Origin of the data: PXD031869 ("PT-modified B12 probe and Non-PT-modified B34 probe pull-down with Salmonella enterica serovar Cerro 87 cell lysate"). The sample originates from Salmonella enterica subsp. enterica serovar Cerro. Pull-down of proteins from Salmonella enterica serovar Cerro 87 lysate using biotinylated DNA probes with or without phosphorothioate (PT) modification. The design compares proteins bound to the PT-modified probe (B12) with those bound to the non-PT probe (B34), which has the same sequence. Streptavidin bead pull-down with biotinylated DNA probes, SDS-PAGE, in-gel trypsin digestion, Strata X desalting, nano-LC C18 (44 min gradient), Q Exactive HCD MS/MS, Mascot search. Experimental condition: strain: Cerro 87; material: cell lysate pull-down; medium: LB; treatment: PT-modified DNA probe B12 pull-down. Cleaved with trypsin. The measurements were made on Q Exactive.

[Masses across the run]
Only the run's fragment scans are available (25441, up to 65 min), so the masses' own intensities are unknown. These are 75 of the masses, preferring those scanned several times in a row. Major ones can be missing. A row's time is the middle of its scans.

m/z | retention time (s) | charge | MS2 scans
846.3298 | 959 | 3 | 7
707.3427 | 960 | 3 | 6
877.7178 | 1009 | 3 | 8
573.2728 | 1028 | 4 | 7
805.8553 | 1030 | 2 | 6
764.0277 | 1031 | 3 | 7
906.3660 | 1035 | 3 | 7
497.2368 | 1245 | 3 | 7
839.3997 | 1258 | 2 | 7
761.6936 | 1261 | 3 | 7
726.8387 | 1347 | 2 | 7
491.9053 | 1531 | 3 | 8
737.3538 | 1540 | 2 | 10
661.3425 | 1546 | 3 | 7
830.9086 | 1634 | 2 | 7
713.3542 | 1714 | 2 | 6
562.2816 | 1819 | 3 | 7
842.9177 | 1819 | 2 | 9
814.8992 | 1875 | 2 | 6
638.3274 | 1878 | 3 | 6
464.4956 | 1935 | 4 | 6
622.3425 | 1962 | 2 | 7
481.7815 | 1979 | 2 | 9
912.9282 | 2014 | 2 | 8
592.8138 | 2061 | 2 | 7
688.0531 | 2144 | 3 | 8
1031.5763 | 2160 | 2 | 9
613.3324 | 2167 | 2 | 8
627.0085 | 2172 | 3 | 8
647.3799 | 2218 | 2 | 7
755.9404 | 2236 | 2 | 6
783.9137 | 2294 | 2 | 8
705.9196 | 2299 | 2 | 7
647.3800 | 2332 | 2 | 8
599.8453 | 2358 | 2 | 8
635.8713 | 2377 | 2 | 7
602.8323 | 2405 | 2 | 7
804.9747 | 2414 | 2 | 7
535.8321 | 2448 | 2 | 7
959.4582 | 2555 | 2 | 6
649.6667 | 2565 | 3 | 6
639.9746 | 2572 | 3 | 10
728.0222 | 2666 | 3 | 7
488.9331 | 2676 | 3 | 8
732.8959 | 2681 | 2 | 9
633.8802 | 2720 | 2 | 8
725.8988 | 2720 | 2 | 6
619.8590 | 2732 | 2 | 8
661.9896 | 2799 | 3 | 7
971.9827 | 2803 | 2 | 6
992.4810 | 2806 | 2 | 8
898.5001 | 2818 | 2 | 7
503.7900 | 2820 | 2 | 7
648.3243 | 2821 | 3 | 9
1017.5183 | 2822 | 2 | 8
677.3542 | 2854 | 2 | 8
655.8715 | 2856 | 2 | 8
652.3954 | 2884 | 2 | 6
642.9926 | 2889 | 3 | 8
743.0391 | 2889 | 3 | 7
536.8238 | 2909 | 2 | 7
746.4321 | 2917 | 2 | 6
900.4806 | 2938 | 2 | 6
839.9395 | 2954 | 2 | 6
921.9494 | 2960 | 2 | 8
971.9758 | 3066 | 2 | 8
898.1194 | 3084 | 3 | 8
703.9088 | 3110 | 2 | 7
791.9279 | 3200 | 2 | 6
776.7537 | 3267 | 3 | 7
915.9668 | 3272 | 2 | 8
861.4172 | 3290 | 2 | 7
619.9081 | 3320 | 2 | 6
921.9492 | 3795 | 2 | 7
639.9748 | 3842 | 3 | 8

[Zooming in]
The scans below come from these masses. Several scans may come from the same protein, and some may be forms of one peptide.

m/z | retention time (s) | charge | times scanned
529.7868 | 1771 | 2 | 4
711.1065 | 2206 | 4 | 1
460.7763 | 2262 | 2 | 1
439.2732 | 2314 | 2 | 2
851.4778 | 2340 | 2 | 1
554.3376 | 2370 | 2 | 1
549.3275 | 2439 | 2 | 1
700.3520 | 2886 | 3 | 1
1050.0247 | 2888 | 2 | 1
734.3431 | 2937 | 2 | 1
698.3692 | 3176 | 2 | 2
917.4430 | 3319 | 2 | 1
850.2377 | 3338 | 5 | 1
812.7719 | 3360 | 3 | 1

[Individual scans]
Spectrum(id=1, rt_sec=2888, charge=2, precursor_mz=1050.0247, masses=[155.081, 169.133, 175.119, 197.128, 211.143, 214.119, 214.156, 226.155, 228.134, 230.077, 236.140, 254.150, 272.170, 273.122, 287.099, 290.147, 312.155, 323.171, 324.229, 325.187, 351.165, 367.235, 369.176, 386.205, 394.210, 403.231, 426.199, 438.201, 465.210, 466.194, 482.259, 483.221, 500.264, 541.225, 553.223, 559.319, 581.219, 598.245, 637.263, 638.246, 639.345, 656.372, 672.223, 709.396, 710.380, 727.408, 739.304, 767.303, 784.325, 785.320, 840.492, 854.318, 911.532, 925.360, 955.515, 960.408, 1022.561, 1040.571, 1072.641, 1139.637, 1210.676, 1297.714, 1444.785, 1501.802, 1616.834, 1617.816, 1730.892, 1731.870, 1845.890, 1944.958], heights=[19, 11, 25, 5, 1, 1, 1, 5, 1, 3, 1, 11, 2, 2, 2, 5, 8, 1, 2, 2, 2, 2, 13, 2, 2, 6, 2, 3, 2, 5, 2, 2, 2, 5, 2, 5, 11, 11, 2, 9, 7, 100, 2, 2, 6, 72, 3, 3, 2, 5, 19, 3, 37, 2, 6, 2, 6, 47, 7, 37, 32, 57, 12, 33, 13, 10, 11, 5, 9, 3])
Putative peptide: GPVDNDGFSAVEAIAPGVIDR [secure]
Peak identities: y1 +R = 175.12, y2 +D = 290.15, y3 +I = 403.23, y5 +GV = 559.32, y6 +P = 656.37, y7 +A = 727.41, y8 +I = 840.49, y9 +A = 911.53, y10 +E = 1040.57, y11 +V = 1139.64, y12 +A = 1210.68, y13 +S = 1297.71, y14 +F = 1444.79, y15 +G = 1501.80, y16 +D = 1616.83, y17 +N = 1730.89, y18 +D = 1845.89, y19 +V = 1944.96, b2 +GP = 155.08, b3 +V = 254.15, b4 +D = 369.18, b5 +N = 483.22, b6 +D = 598.25, b10 = 960.41, y2-NH3 = 273.12, y3-NH3 = 386.21, y6-NH3 = 639.35, y7-H2O = 709.40, y7-NH3 = 710.38, y10-H2O = 1022.56, b3-H2O = 236.14, b4-H2O = 351.17, b5-H2O = 465.21, b5-NH3 = 466.19, b6-NH3 = 581.22, b7-H2O = 637.26, b7-NH3 = 638.25, b8-H2O = 784.33, b8-NH3 = 785.32, a3 = 226.16, internal PV-CO = 169.13, internal PV = 197.13, internal DN = 230.08, internal NDG = 287.10, internal PVD = 312.16, internal APGV = 325.19, internal PGVI = 367.24, internal PVDN = 426.20, internal PGVID = 482.26, internal PVDND = 541.23

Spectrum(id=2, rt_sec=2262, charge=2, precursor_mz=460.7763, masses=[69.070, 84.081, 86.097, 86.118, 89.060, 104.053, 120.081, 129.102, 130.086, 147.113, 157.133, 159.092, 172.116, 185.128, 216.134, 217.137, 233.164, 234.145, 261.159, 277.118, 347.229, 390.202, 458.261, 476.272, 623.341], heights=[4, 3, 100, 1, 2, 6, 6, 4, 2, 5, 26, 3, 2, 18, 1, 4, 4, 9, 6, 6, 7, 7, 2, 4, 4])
Putative peptide: IALFELSK [secure]
Peak identities: y1 +K = 147.11, y2 +S = 234.15, y3 +L = 347.23, y4 +E = 476.27, y5 +F = 623.34, b2 +IA = 185.13, y1-H2O = 129.10, y1-NH3 = 130.09, y2-H2O = 216.13, y4-H2O = 458.26, a2 = 157.13, internal LF-CO = 233.16, internal LF = 261.16, internal FE = 277.12, internal LFE = 390.20, imm(K-NH3) = 84.08, imm(L/I) = 86.10, imm(F) = 120.08

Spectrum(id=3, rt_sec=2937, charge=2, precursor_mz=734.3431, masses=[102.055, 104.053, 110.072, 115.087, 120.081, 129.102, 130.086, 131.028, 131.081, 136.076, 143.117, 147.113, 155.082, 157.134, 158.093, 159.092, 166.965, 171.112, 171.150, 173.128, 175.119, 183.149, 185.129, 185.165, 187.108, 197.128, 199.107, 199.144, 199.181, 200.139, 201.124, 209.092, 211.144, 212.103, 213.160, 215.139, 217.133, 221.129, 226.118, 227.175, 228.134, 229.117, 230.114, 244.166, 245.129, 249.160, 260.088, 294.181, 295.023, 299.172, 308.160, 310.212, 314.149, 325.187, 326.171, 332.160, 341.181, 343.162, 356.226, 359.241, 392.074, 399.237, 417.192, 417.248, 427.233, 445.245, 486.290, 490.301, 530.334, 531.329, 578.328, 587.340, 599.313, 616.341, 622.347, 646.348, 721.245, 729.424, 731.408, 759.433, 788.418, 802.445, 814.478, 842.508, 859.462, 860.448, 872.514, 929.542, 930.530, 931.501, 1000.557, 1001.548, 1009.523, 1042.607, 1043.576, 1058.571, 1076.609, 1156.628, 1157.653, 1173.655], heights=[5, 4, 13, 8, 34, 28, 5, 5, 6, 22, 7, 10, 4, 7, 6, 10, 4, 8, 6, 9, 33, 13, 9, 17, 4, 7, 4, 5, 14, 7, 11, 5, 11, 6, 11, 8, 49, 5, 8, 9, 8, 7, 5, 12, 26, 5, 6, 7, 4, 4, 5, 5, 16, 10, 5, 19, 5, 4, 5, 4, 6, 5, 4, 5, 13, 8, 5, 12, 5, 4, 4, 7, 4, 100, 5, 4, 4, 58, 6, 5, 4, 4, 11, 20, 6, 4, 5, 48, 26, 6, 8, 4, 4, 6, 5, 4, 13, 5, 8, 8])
Putative peptide: no confident match

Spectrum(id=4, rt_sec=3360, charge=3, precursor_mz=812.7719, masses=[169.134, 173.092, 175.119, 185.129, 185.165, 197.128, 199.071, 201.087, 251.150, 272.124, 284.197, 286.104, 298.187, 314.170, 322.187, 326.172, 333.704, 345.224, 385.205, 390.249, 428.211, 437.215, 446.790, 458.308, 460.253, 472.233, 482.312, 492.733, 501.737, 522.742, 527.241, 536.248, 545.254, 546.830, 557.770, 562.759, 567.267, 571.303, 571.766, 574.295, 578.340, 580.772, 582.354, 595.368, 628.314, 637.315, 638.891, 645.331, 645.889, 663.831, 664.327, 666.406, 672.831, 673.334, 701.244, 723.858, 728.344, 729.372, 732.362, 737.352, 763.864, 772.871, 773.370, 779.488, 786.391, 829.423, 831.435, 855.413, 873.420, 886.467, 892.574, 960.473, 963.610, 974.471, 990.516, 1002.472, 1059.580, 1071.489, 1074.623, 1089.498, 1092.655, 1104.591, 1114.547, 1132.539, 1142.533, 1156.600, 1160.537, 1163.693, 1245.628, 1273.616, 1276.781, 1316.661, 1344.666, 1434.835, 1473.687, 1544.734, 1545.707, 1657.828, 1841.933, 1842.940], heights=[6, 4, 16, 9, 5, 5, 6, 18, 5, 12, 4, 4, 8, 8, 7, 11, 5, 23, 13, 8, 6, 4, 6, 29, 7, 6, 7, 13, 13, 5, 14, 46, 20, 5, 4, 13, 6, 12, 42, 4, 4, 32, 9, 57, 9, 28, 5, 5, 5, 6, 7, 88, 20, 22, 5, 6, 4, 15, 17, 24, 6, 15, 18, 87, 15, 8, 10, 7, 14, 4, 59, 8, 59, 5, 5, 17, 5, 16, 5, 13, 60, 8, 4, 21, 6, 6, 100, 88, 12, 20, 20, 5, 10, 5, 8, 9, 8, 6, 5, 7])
Putative peptide: RPMSVGTGSESAIAEALLAHLGLR [secure]
Peak identities: y1 +R = 175.12, y3 +GL = 345.22, y4 +L = 458.31, y5 +H = 595.37, y5^2 = 298.19, y6 +A = 666.41, y6^2 = 333.70, y7 +L = 779.49, y7^2 = 390.25, y8 +L = 892.57, y8^2 = 446.79, y9 +A = 963.61, y9^2 = 482.31, y10 +E = 1092.66, y10^2 = 546.83, y11 +A = 1163.69, y11^2 = 582.35, y12 +I = 1276.78, y12^2 = 638.89, y14 +SA = 1434.84, b3 +RPM = 385.21, b4 +S = 472.23, b5 +V = 571.30, b7 +GT = 729.37, b8 +G = 786.39, b9 +S = 873.42, b9^2 = 437.22, b10 +E = 1002.47, b10^2 = 501.74, b11 +S = 1089.50, b11^2 = 545.25, b12 +A = 1160.54, b12^2 = 580.77, b13 +I = 1273.62, b13^2 = 637.32, b14 +A = 1344.67, b14^2 = 672.83, b15 +E = 1473.69, b15^2 = 737.35, b16 +A = 1544.73, b16^2 = 772.87, b17 +L = 1657.83, b17^2 = 829.42, b19 +LA = 1841.93, y5-NH3 = 578.34, b9-H2O = 855.41, b9-H2O^2 = 428.21, b10-H2O^2 = 492.73, b11-H2O = 1071.49, b11-H2O^2 = 536.25, b12-H2O = 1142.53, b12-H2O^2 = 571.77, b14-H2O^2 = 663.83, b14-NH3^2 = 664.33, b15-H2O^2 = 728.34, b16-H2O^2 = 763.86, a10 = 974.47, a12 = 1132.54, a13 = 1245.63, a14 = 1316.66, internal AE-CO = 173.09, internal AI = 185.13, internal AE = 201.09, internal HL = 251.15, internal AEA = 272.12, internal LGL = 284.20, internal IAE = 314.17, internal LAH = 322.19, b14^2 iso1 = 673.33, b16^2 iso1 = 773.37, b19 iso1 = 1842.94

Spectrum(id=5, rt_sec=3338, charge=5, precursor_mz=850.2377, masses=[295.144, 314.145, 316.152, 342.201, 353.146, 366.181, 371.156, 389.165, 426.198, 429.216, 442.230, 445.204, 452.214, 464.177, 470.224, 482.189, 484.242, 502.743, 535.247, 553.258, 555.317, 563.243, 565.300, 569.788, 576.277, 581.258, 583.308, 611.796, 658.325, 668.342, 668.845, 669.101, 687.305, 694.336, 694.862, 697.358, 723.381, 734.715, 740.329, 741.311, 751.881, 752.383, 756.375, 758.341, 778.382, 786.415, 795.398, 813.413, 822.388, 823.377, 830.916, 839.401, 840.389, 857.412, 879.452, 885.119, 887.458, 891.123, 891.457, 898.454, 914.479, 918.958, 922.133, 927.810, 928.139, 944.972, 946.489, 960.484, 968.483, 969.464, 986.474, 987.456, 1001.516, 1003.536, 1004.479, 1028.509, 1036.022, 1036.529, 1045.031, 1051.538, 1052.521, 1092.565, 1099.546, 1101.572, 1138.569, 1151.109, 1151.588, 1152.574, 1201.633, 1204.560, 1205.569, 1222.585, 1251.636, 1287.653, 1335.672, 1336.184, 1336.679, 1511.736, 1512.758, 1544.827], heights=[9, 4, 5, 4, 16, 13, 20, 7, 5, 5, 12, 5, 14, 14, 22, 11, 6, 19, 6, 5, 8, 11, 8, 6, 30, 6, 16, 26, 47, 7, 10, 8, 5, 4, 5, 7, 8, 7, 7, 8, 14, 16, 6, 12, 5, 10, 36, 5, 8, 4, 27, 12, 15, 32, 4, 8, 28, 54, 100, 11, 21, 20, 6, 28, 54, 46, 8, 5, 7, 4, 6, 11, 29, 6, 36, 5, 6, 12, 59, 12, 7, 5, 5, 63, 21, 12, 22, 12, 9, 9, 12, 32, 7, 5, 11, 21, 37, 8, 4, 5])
Putative peptide: unknown

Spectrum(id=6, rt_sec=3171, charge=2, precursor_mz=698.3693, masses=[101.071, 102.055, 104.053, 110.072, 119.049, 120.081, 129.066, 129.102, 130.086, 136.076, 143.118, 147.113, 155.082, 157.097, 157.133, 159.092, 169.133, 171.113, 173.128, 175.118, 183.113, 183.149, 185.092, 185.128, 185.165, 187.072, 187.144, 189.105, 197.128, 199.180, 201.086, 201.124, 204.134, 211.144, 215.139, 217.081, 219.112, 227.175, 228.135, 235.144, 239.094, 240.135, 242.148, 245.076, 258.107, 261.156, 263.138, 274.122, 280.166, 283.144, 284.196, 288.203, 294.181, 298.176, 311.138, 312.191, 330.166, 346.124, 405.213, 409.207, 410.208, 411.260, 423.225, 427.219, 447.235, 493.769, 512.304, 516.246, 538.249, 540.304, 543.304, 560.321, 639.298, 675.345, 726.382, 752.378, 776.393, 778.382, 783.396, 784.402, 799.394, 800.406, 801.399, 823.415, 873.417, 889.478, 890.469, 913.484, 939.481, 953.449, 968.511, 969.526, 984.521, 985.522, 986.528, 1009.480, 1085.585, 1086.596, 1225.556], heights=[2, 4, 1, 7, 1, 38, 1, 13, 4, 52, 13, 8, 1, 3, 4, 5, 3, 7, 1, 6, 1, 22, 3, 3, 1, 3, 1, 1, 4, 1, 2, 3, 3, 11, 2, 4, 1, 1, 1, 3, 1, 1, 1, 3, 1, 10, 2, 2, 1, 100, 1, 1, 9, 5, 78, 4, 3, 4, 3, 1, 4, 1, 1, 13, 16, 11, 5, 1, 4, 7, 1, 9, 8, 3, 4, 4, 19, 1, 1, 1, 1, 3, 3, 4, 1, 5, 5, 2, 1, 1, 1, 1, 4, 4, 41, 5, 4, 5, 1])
Putative peptide: YFVPITDLWGGK [secure]
Peak identities: y1 +K = 147.11, y2 +G = 204.13, y3 +G = 261.16, y4 +W = 447.24, y5 +L = 560.32, y6 +D = 675.35, y7 +T = 776.39, y8 +I = 889.48, y9 +P = 986.53, y9^2 = 493.77, y10^2 +V = 543.30, b2 +YF = 311.14, b3 +V = 410.21, y1-H2O = 129.10, y1-NH3 = 130.09, y9-H2O = 968.51, a2 = 283.14, internal VP-CO = 169.13, internal PI-CO = 183.15, internal IT-CO = 187.14, internal VP = 197.13, internal PI = 211.14, internal IT = 215.14, internal TD = 217.08, internal PIT-H2O = 294.18, internal PIT = 312.19, internal ITD = 330.17, internal VPIT = 411.26, internal PITD = 427.22, internal TDLW = 516.25, internal PITDL = 540.30, internal PITDLW = 726.38, imm(F) = 120.08, imm(Y) = 136.08, imm(W) = 159.09

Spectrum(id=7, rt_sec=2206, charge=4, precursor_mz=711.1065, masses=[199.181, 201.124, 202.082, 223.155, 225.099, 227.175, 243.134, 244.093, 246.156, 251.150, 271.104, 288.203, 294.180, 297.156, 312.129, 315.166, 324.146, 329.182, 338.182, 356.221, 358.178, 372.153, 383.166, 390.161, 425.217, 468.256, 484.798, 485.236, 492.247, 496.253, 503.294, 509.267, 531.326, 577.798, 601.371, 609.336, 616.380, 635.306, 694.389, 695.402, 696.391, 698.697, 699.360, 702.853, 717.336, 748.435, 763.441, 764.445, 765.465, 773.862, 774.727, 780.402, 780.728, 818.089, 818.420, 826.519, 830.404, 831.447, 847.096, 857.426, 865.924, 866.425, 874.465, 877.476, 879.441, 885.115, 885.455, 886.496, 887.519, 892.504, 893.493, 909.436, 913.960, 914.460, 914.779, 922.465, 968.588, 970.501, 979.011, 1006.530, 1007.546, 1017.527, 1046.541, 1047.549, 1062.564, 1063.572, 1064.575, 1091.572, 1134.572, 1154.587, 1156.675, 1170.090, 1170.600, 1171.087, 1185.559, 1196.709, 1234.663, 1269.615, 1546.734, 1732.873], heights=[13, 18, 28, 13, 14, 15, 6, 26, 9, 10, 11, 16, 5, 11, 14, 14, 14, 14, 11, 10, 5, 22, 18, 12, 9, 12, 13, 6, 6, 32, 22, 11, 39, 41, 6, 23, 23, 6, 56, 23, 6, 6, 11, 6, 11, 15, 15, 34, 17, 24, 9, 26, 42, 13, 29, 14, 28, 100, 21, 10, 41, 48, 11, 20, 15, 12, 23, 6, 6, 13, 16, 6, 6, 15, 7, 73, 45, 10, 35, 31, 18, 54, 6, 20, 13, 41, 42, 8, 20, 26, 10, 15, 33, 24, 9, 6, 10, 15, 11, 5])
Putative peptide: TSNSIASSHILALNYDHWHYSVVAR [secure]
Peak identities: y2 +AR = 246.16, y5 +SVV = 531.33, y6 +Y = 694.39, y7 +H = 831.45, y8 +W = 1017.53, y8^2 = 509.27, y9 +H = 1154.59, y9^2 = 577.80, y10 +D = 1269.62, y10^2 = 635.31, y12 +NY = 1546.73, y12^2 = 773.86, y13^2 +L = 830.40, y14^2 +A = 865.92, y15^2 +L = 922.47, y16^2 +I = 979.01, y17^2 +H = 1047.55, y17^3 = 698.70, y19^2 +SS = 1134.57, y20^2 +A = 1170.09, y20^3 = 780.40, y21^3 +I = 818.09, y22^3 +S = 847.10, y23^3 +N = 885.12, b4 = 390.16, y15-NH3^2 = 913.96, y16-NH3^2 = 970.50, b4-H2O = 372.15, b5-H2O = 485.24, internal NSI-H2O = 297.16, internal SSH = 312.13, internal NSI = 315.17, internal SHI = 338.18, internal ASSH = 383.17, internal SSHI = 425.22, y21^3 iso1 = 818.42, y14^2 iso1 = 866.43, y23^3 iso1 = 885.46, y20^2 iso1 = 1170.60
Apparently also in the isolation window: GEGLGNQFLTNIR (2+), giving b3 = 244.09, y2 = 288.20, y4 = 503.29, y5 = 616.38, y9 = 1062.56

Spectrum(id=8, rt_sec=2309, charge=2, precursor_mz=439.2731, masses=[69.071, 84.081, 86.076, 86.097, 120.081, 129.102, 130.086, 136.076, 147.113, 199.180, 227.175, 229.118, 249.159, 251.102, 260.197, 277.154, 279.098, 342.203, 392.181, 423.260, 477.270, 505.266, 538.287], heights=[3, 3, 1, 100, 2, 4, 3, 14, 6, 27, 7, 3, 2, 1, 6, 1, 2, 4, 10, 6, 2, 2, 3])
Putative peptide: ILLDYLK [secure]
Peak identities: y1 +K = 147.11, y2 +L = 260.20, y3 +Y = 423.26, y4 +D = 538.29, b2 +IL = 227.18, y1-H2O = 129.10, y1-NH3 = 130.09, a2 = 199.18, internal LD = 229.12, internal YL-CO = 249.16, internal DY-CO = 251.10, internal YL = 277.15, internal DY = 279.10, internal LLD = 342.20, internal LDY = 392.18, internal LLDY = 505.27, imm(K-NH3) = 84.08, imm(L/I) = 86.10, imm(Y) = 136.08

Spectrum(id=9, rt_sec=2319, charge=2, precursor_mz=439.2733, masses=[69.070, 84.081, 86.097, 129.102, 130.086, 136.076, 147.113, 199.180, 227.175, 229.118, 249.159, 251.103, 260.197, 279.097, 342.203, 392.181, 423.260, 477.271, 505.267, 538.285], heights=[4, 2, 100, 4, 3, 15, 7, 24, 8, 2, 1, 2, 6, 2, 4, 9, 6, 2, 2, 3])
The same precursor as scan 8 and at about the same time. The peaks in common include that scan's b2, y1, y2, y3 and y4.
Putative peptide: ILLDYLK [probable]
Peak identities: y1 +K = 147.11, y2 +L = 260.20, y3 +Y = 423.26, y4 +D = 538.29, b2 +IL = 227.18, y1-H2O = 129.10, y1-NH3 = 130.09, a2 = 199.18, internal LD = 229.12, internal DY-CO = 251.10, internal DY = 279.10, internal LLD = 342.20, internal LDY = 392.18, internal LLDY = 505.27, imm(K-NH3) = 84.08, imm(L/I) = 86.10, imm(Y) = 136.08

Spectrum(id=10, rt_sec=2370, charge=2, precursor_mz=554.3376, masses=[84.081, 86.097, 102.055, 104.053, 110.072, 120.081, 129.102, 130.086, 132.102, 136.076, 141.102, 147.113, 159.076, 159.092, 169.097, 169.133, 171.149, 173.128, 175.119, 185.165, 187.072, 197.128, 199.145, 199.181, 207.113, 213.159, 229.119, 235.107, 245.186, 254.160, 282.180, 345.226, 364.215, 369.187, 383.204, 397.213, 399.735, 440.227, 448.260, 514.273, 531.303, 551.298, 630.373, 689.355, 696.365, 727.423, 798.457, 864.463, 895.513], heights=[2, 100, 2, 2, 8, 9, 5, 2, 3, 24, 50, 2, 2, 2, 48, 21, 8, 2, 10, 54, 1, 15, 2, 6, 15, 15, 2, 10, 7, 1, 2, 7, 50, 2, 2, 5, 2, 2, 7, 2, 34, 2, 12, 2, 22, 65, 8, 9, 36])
Putative peptide: VLPAPVWGIR [secure]
Peak identities: y1 +R = 175.12, y3 +GI = 345.23, y4 +W = 531.30, y5 +V = 630.37, y6 +P = 727.42, y6^2 = 364.22, y7 +A = 798.46, y7^2 = 399.74, y8 +P = 895.51, y8^2 = 448.26, b2 +VL = 213.16, y4-NH3 = 514.27, a2 = 185.17, internal PA-CO = 141.10, internal PA = 169.10, internal PV-CO = 169.13, internal PV = 197.13, internal LPA = 282.18, internal PVW = 383.20, internal PVWG = 440.23, internal PAPVW = 551.30, imm(L/I) = 86.10, imm(W) = 159.09

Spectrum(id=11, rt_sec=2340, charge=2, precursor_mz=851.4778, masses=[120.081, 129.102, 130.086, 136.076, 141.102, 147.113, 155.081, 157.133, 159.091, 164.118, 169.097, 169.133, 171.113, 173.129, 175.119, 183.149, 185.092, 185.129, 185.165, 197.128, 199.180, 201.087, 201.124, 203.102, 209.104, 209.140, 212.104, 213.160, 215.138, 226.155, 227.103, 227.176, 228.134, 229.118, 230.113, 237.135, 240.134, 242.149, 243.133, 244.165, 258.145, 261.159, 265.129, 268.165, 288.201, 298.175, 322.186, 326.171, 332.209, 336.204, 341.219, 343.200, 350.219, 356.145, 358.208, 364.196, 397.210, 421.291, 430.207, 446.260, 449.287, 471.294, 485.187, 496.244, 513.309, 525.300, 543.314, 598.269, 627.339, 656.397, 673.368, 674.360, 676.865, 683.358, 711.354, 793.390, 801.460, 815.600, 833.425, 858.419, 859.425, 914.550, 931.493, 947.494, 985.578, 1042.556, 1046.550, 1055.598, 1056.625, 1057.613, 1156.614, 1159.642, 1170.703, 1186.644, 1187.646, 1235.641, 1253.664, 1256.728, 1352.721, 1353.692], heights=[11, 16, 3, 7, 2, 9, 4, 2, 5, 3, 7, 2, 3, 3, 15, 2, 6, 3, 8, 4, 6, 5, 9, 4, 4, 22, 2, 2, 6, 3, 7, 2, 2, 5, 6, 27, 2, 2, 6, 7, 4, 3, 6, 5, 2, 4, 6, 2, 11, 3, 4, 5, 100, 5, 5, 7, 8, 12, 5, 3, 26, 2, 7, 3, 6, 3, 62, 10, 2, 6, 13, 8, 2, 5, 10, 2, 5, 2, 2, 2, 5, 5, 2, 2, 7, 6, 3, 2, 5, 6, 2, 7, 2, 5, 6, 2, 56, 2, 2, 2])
Putative peptide: LVHVPEEELLPGLEK [secure]
Peak identities: y1 +K = 147.11, y4 +GLE = 446.26, y5 +P = 543.31, y6 +L = 656.40, y10 = 1156.61, y11 +P = 1253.66, y11^2 = 627.34, y12 +V = 1352.72, y12^2 = 676.87, b2 +LV = 213.16, b3 +H = 350.22, b4 +V = 449.29, b9 = 1046.55, b10 +L = 1159.64, y1-H2O = 129.10, y1-NH3 = 130.09, y2-H2O = 258.15, y5-H2O = 525.30, y11-H2O = 1235.64, b3-H2O = 332.21, a2 = 185.17, a4 = 421.29, internal PG = 155.08, internal VP-CO = 169.13, internal GL = 171.11, internal VP = 197.13, internal LL-CO = 199.18, internal VH-CO = 209.14, internal EL-CO = 215.14, internal PE = 227.10, internal LL = 227.18, internal VH = 237.14, internal EL = 243.13, internal LPG = 268.17, internal VPE = 326.17, internal VHV = 336.20, internal PEE = 356.15, internal PGLE = 397.21, internal PEEE = 485.19, internal PEEEL = 598.27, internal PEEELL = 711.35

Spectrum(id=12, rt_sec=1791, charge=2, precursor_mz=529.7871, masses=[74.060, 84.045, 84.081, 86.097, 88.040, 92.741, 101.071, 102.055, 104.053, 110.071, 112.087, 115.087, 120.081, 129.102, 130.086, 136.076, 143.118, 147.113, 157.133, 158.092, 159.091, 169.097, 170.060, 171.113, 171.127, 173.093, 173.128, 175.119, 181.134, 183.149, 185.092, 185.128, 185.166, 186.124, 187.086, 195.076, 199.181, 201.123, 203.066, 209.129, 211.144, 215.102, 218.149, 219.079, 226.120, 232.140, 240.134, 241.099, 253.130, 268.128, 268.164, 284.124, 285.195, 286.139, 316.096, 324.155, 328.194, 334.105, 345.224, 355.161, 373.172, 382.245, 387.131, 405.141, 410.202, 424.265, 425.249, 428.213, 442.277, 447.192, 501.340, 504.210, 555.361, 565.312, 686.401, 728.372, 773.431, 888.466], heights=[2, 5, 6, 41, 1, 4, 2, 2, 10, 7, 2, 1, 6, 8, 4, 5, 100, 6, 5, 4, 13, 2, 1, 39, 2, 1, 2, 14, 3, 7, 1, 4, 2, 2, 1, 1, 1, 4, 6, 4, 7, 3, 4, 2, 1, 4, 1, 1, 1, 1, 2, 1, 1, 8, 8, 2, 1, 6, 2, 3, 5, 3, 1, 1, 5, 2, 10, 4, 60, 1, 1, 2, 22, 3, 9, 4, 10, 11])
Putative peptide: AVDSMIPIGR [secure]
Peak identities: y1 +R = 175.12, y2 +G = 232.14, y3 +I = 345.22, y4 +P = 442.28, y5 +I = 555.36, y6 +M = 686.40, y7 +S = 773.43, y8 +D = 888.47, b2 +AV = 171.11, b3 +D = 286.14, b4 +S = 373.17, b5 +M = 504.21, y1-NH3 = 158.09, y3-NH3 = 328.19, y4-H2O = 424.27, y4-NH3 = 425.25, b3-H2O = 268.13, b4-H2O = 355.16, a2 = 143.12, internal IP-CO = 183.15, internal DS = 203.07, internal IP = 211.14, internal VD = 215.10, internal SM = 219.08, internal PIG = 268.16, internal DSM-H2O = 316.10, internal DSM = 334.11, internal DSMI = 447.19, imm(L/I) = 86.10, imm(D) = 88.04, imm(M) = 104.05, imm(R-NH3) = 112.09

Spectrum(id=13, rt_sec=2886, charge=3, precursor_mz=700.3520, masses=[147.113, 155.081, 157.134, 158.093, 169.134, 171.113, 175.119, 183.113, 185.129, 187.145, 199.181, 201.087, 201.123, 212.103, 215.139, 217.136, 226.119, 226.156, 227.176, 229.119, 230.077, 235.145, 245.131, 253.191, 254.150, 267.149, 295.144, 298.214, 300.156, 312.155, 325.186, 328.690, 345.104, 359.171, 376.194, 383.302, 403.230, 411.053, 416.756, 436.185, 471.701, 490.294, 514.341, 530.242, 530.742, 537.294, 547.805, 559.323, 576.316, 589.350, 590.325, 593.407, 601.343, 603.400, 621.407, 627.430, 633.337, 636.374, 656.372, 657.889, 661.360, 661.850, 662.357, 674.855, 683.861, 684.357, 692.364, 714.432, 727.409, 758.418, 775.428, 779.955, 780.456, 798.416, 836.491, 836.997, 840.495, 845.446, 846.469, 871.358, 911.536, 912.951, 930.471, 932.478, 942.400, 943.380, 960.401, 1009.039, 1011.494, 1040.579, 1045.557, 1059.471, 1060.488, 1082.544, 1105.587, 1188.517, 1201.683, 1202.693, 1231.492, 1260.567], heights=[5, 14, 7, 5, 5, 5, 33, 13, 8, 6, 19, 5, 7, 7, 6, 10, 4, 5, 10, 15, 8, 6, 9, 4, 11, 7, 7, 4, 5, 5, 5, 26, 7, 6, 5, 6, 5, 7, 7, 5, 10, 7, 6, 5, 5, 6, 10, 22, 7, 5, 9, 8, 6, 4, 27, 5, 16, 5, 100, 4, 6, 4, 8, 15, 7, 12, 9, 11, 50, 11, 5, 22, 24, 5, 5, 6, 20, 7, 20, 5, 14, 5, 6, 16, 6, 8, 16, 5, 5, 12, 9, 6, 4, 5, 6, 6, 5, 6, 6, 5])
Same neutral mass as scan 1, at another charge and at about the same time. Recurring here: scan 1's y1, y3, y5, y6, y7, y8, y9 and y10.
Putative peptide: GPVDNDGFSAVEAIAPGVIDR [secure]
Peak identities: y1 +R = 175.12, y3 +ID = 403.23, y5 +GV = 559.32, y6 +P = 656.37, y6^2 = 328.69, y7 +A = 727.41, y8 +I = 840.50, y9 +A = 911.54, y10 +E = 1040.58, b2 +GP = 155.08, b3 +V = 254.15, b10 = 960.40, b11 +V = 1059.47, b12 +E = 1188.52, y1-NH3 = 158.09, b9-H2O = 871.36, b10-H2O = 942.40, b10-NH3 = 943.38, a3 = 226.16, internal APG = 226.12, internal AVE = 300.16, internal PVD = 312.16, internal APGV = 325.19, internal DND = 345.10

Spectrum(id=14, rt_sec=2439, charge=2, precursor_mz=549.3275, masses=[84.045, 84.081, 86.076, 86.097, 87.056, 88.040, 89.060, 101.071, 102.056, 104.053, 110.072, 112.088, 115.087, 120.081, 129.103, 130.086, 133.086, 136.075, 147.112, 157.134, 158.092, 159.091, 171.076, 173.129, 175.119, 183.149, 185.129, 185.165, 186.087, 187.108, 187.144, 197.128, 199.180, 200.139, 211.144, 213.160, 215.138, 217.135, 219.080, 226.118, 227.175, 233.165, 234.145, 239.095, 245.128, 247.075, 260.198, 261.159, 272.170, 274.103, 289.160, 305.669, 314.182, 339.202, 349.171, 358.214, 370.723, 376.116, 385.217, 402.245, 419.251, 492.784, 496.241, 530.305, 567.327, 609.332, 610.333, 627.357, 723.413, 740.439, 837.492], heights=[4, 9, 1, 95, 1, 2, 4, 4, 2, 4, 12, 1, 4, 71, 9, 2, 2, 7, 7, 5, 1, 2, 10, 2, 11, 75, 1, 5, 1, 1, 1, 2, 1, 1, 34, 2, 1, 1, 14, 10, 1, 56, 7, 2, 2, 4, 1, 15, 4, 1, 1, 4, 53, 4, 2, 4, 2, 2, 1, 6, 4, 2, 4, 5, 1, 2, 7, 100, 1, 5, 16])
Putative peptide: LFPLPQLNR [secure]
Peak identities: y1 +R = 175.12, y2 +N = 289.16, y3 +L = 402.25, y4 +Q = 530.31, y5 +P = 627.36, y5^2 = 314.18, y6 +L = 740.44, y6^2 = 370.72, y7 +P = 837.49, y7^2 = 419.25, y8^2 +F = 492.78, b2 +LF = 261.16, b3 +P = 358.21, y1-NH3 = 158.09, y3-NH3 = 385.22, y5-NH3 = 610.33, y5-NH3^2 = 305.67, y6-NH3 = 723.41, a2 = 233.17, internal PL-CO = 183.15, internal PL = 211.14, internal FP-CO = 217.14, internal PQ = 226.12, internal FP = 245.13, internal LPQ = 339.20, imm(Q-NH3) = 84.05, imm(L/I) = 86.10, imm(N) = 87.06, imm(Q) = 101.07, imm(R-NH3) = 112.09, imm(F) = 120.08

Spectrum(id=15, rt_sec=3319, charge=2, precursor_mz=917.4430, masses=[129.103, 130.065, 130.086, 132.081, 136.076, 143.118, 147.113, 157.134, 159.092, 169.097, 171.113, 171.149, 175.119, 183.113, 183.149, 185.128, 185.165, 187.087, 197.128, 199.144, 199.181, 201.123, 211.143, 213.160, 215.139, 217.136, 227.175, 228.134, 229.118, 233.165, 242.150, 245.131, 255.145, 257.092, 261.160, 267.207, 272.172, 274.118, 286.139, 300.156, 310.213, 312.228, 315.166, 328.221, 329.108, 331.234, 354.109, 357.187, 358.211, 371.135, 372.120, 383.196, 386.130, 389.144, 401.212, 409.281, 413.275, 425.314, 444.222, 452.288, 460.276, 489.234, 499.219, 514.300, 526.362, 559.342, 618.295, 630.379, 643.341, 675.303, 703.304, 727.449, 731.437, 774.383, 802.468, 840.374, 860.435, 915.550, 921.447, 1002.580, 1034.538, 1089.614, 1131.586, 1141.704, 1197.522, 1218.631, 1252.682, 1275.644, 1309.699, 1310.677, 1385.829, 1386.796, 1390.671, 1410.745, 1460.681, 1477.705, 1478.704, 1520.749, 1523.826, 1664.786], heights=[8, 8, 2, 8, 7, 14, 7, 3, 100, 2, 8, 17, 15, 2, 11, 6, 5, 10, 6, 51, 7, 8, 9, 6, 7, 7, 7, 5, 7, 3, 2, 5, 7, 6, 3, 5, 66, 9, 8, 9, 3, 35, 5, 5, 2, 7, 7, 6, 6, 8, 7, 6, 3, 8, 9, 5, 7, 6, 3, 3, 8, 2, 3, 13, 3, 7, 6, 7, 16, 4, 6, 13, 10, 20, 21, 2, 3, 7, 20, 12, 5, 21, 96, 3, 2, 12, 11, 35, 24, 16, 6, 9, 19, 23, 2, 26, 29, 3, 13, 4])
Putative peptide: GIWSDGSPLFMEIEPR [secure]
Peak identities: y1 +R = 175.12, y2 +P = 272.17, y3 +E = 401.21, y4 +I = 514.30, y5 +E = 643.34, y6 +M = 774.38, y7 +F = 921.45, y8 +L = 1034.54, y9 +P = 1131.59, y10 +S = 1218.63, y11 +G = 1275.64, y12 +D = 1390.67, y13 +S = 1477.71, b2 +GI = 171.11, b3 +W = 357.19, b4 +S = 444.22, b7 +DGS = 703.30, y2-NH3 = 255.15, y3-H2O = 383.20, y13-NH3 = 1460.68, a2 = 143.12, internal PL-CO = 183.15, internal PL = 211.14, internal LF-CO = 233.17, internal LF = 261.16, internal WS = 274.12, internal PLF = 358.21, internal WSD-H2O = 371.14, internal WSD = 389.14, internal PLFME = 618.30, imm(W) = 159.09, y13 iso1 = 1478.70
Apparently also in the isolation window: VVILTGYSSIATAVEAIK (2+), giving y1 = 147.11, b2 = 199.14, b3 = 312.23, y3 = 331.23, b4 = 425.31, y4 = 460.28, b5 = 526.36, y5 = 559.34, y6 = 630.38, y8 = 802.47, y9 = 915.55, y10 = 1002.58, y11 = 1089.61, y12 = 1252.68, y13 = 1309.70, y14 = 1410.75, y15 = 1523.83

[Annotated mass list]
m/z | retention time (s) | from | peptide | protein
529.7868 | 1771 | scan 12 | AVDSMIPIGR | atpA
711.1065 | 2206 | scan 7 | TSNSIASSHILALNYDHWHYSVVAR | tsx
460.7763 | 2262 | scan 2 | IALFELSK | nusB
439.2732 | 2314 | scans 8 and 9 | ILLDYLK | -
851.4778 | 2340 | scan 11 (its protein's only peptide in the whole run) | LVHVPEEELLPGLEK | rodZ (rests on one peptide)
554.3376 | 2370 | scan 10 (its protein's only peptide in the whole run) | VLPAPVWGIR | yhbP (rests on one peptide)
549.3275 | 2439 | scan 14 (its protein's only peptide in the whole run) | LFPLPQLNR | PLP-dependent aminotransferase family protein (A0A2T9QF02) (rests on one peptide)
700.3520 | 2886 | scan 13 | GPVDNDGFSAVEAIAPGVIDR | atpA
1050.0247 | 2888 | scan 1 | GPVDNDGFSAVEAIAPGVIDR | atpA
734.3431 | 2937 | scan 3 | unknown | -
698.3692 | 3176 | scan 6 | YFVPITDLWGGK | tsx
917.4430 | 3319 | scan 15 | GIWSDGSPLFMEIEPR | tsx
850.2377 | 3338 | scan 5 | unknown | -
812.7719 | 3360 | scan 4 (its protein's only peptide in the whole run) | RPMSVGTGSESAIAEALLAHLGLR | yqaB (rests on one peptide)

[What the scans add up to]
- Scans 1, 12 and 13: 2 peptides of ATP synthase subunit alpha (atpA, Q7CPE1). These scans cover residues 119-139 and 152-161 of its 513 residues.
- Scans 6, 7 and 15: 3 peptides of Nucleoside-specific channel-forming protein Tsx (tsx, P0A261). These scans cover residues 91-106, 192-203 and 225-249 of its 287 residues.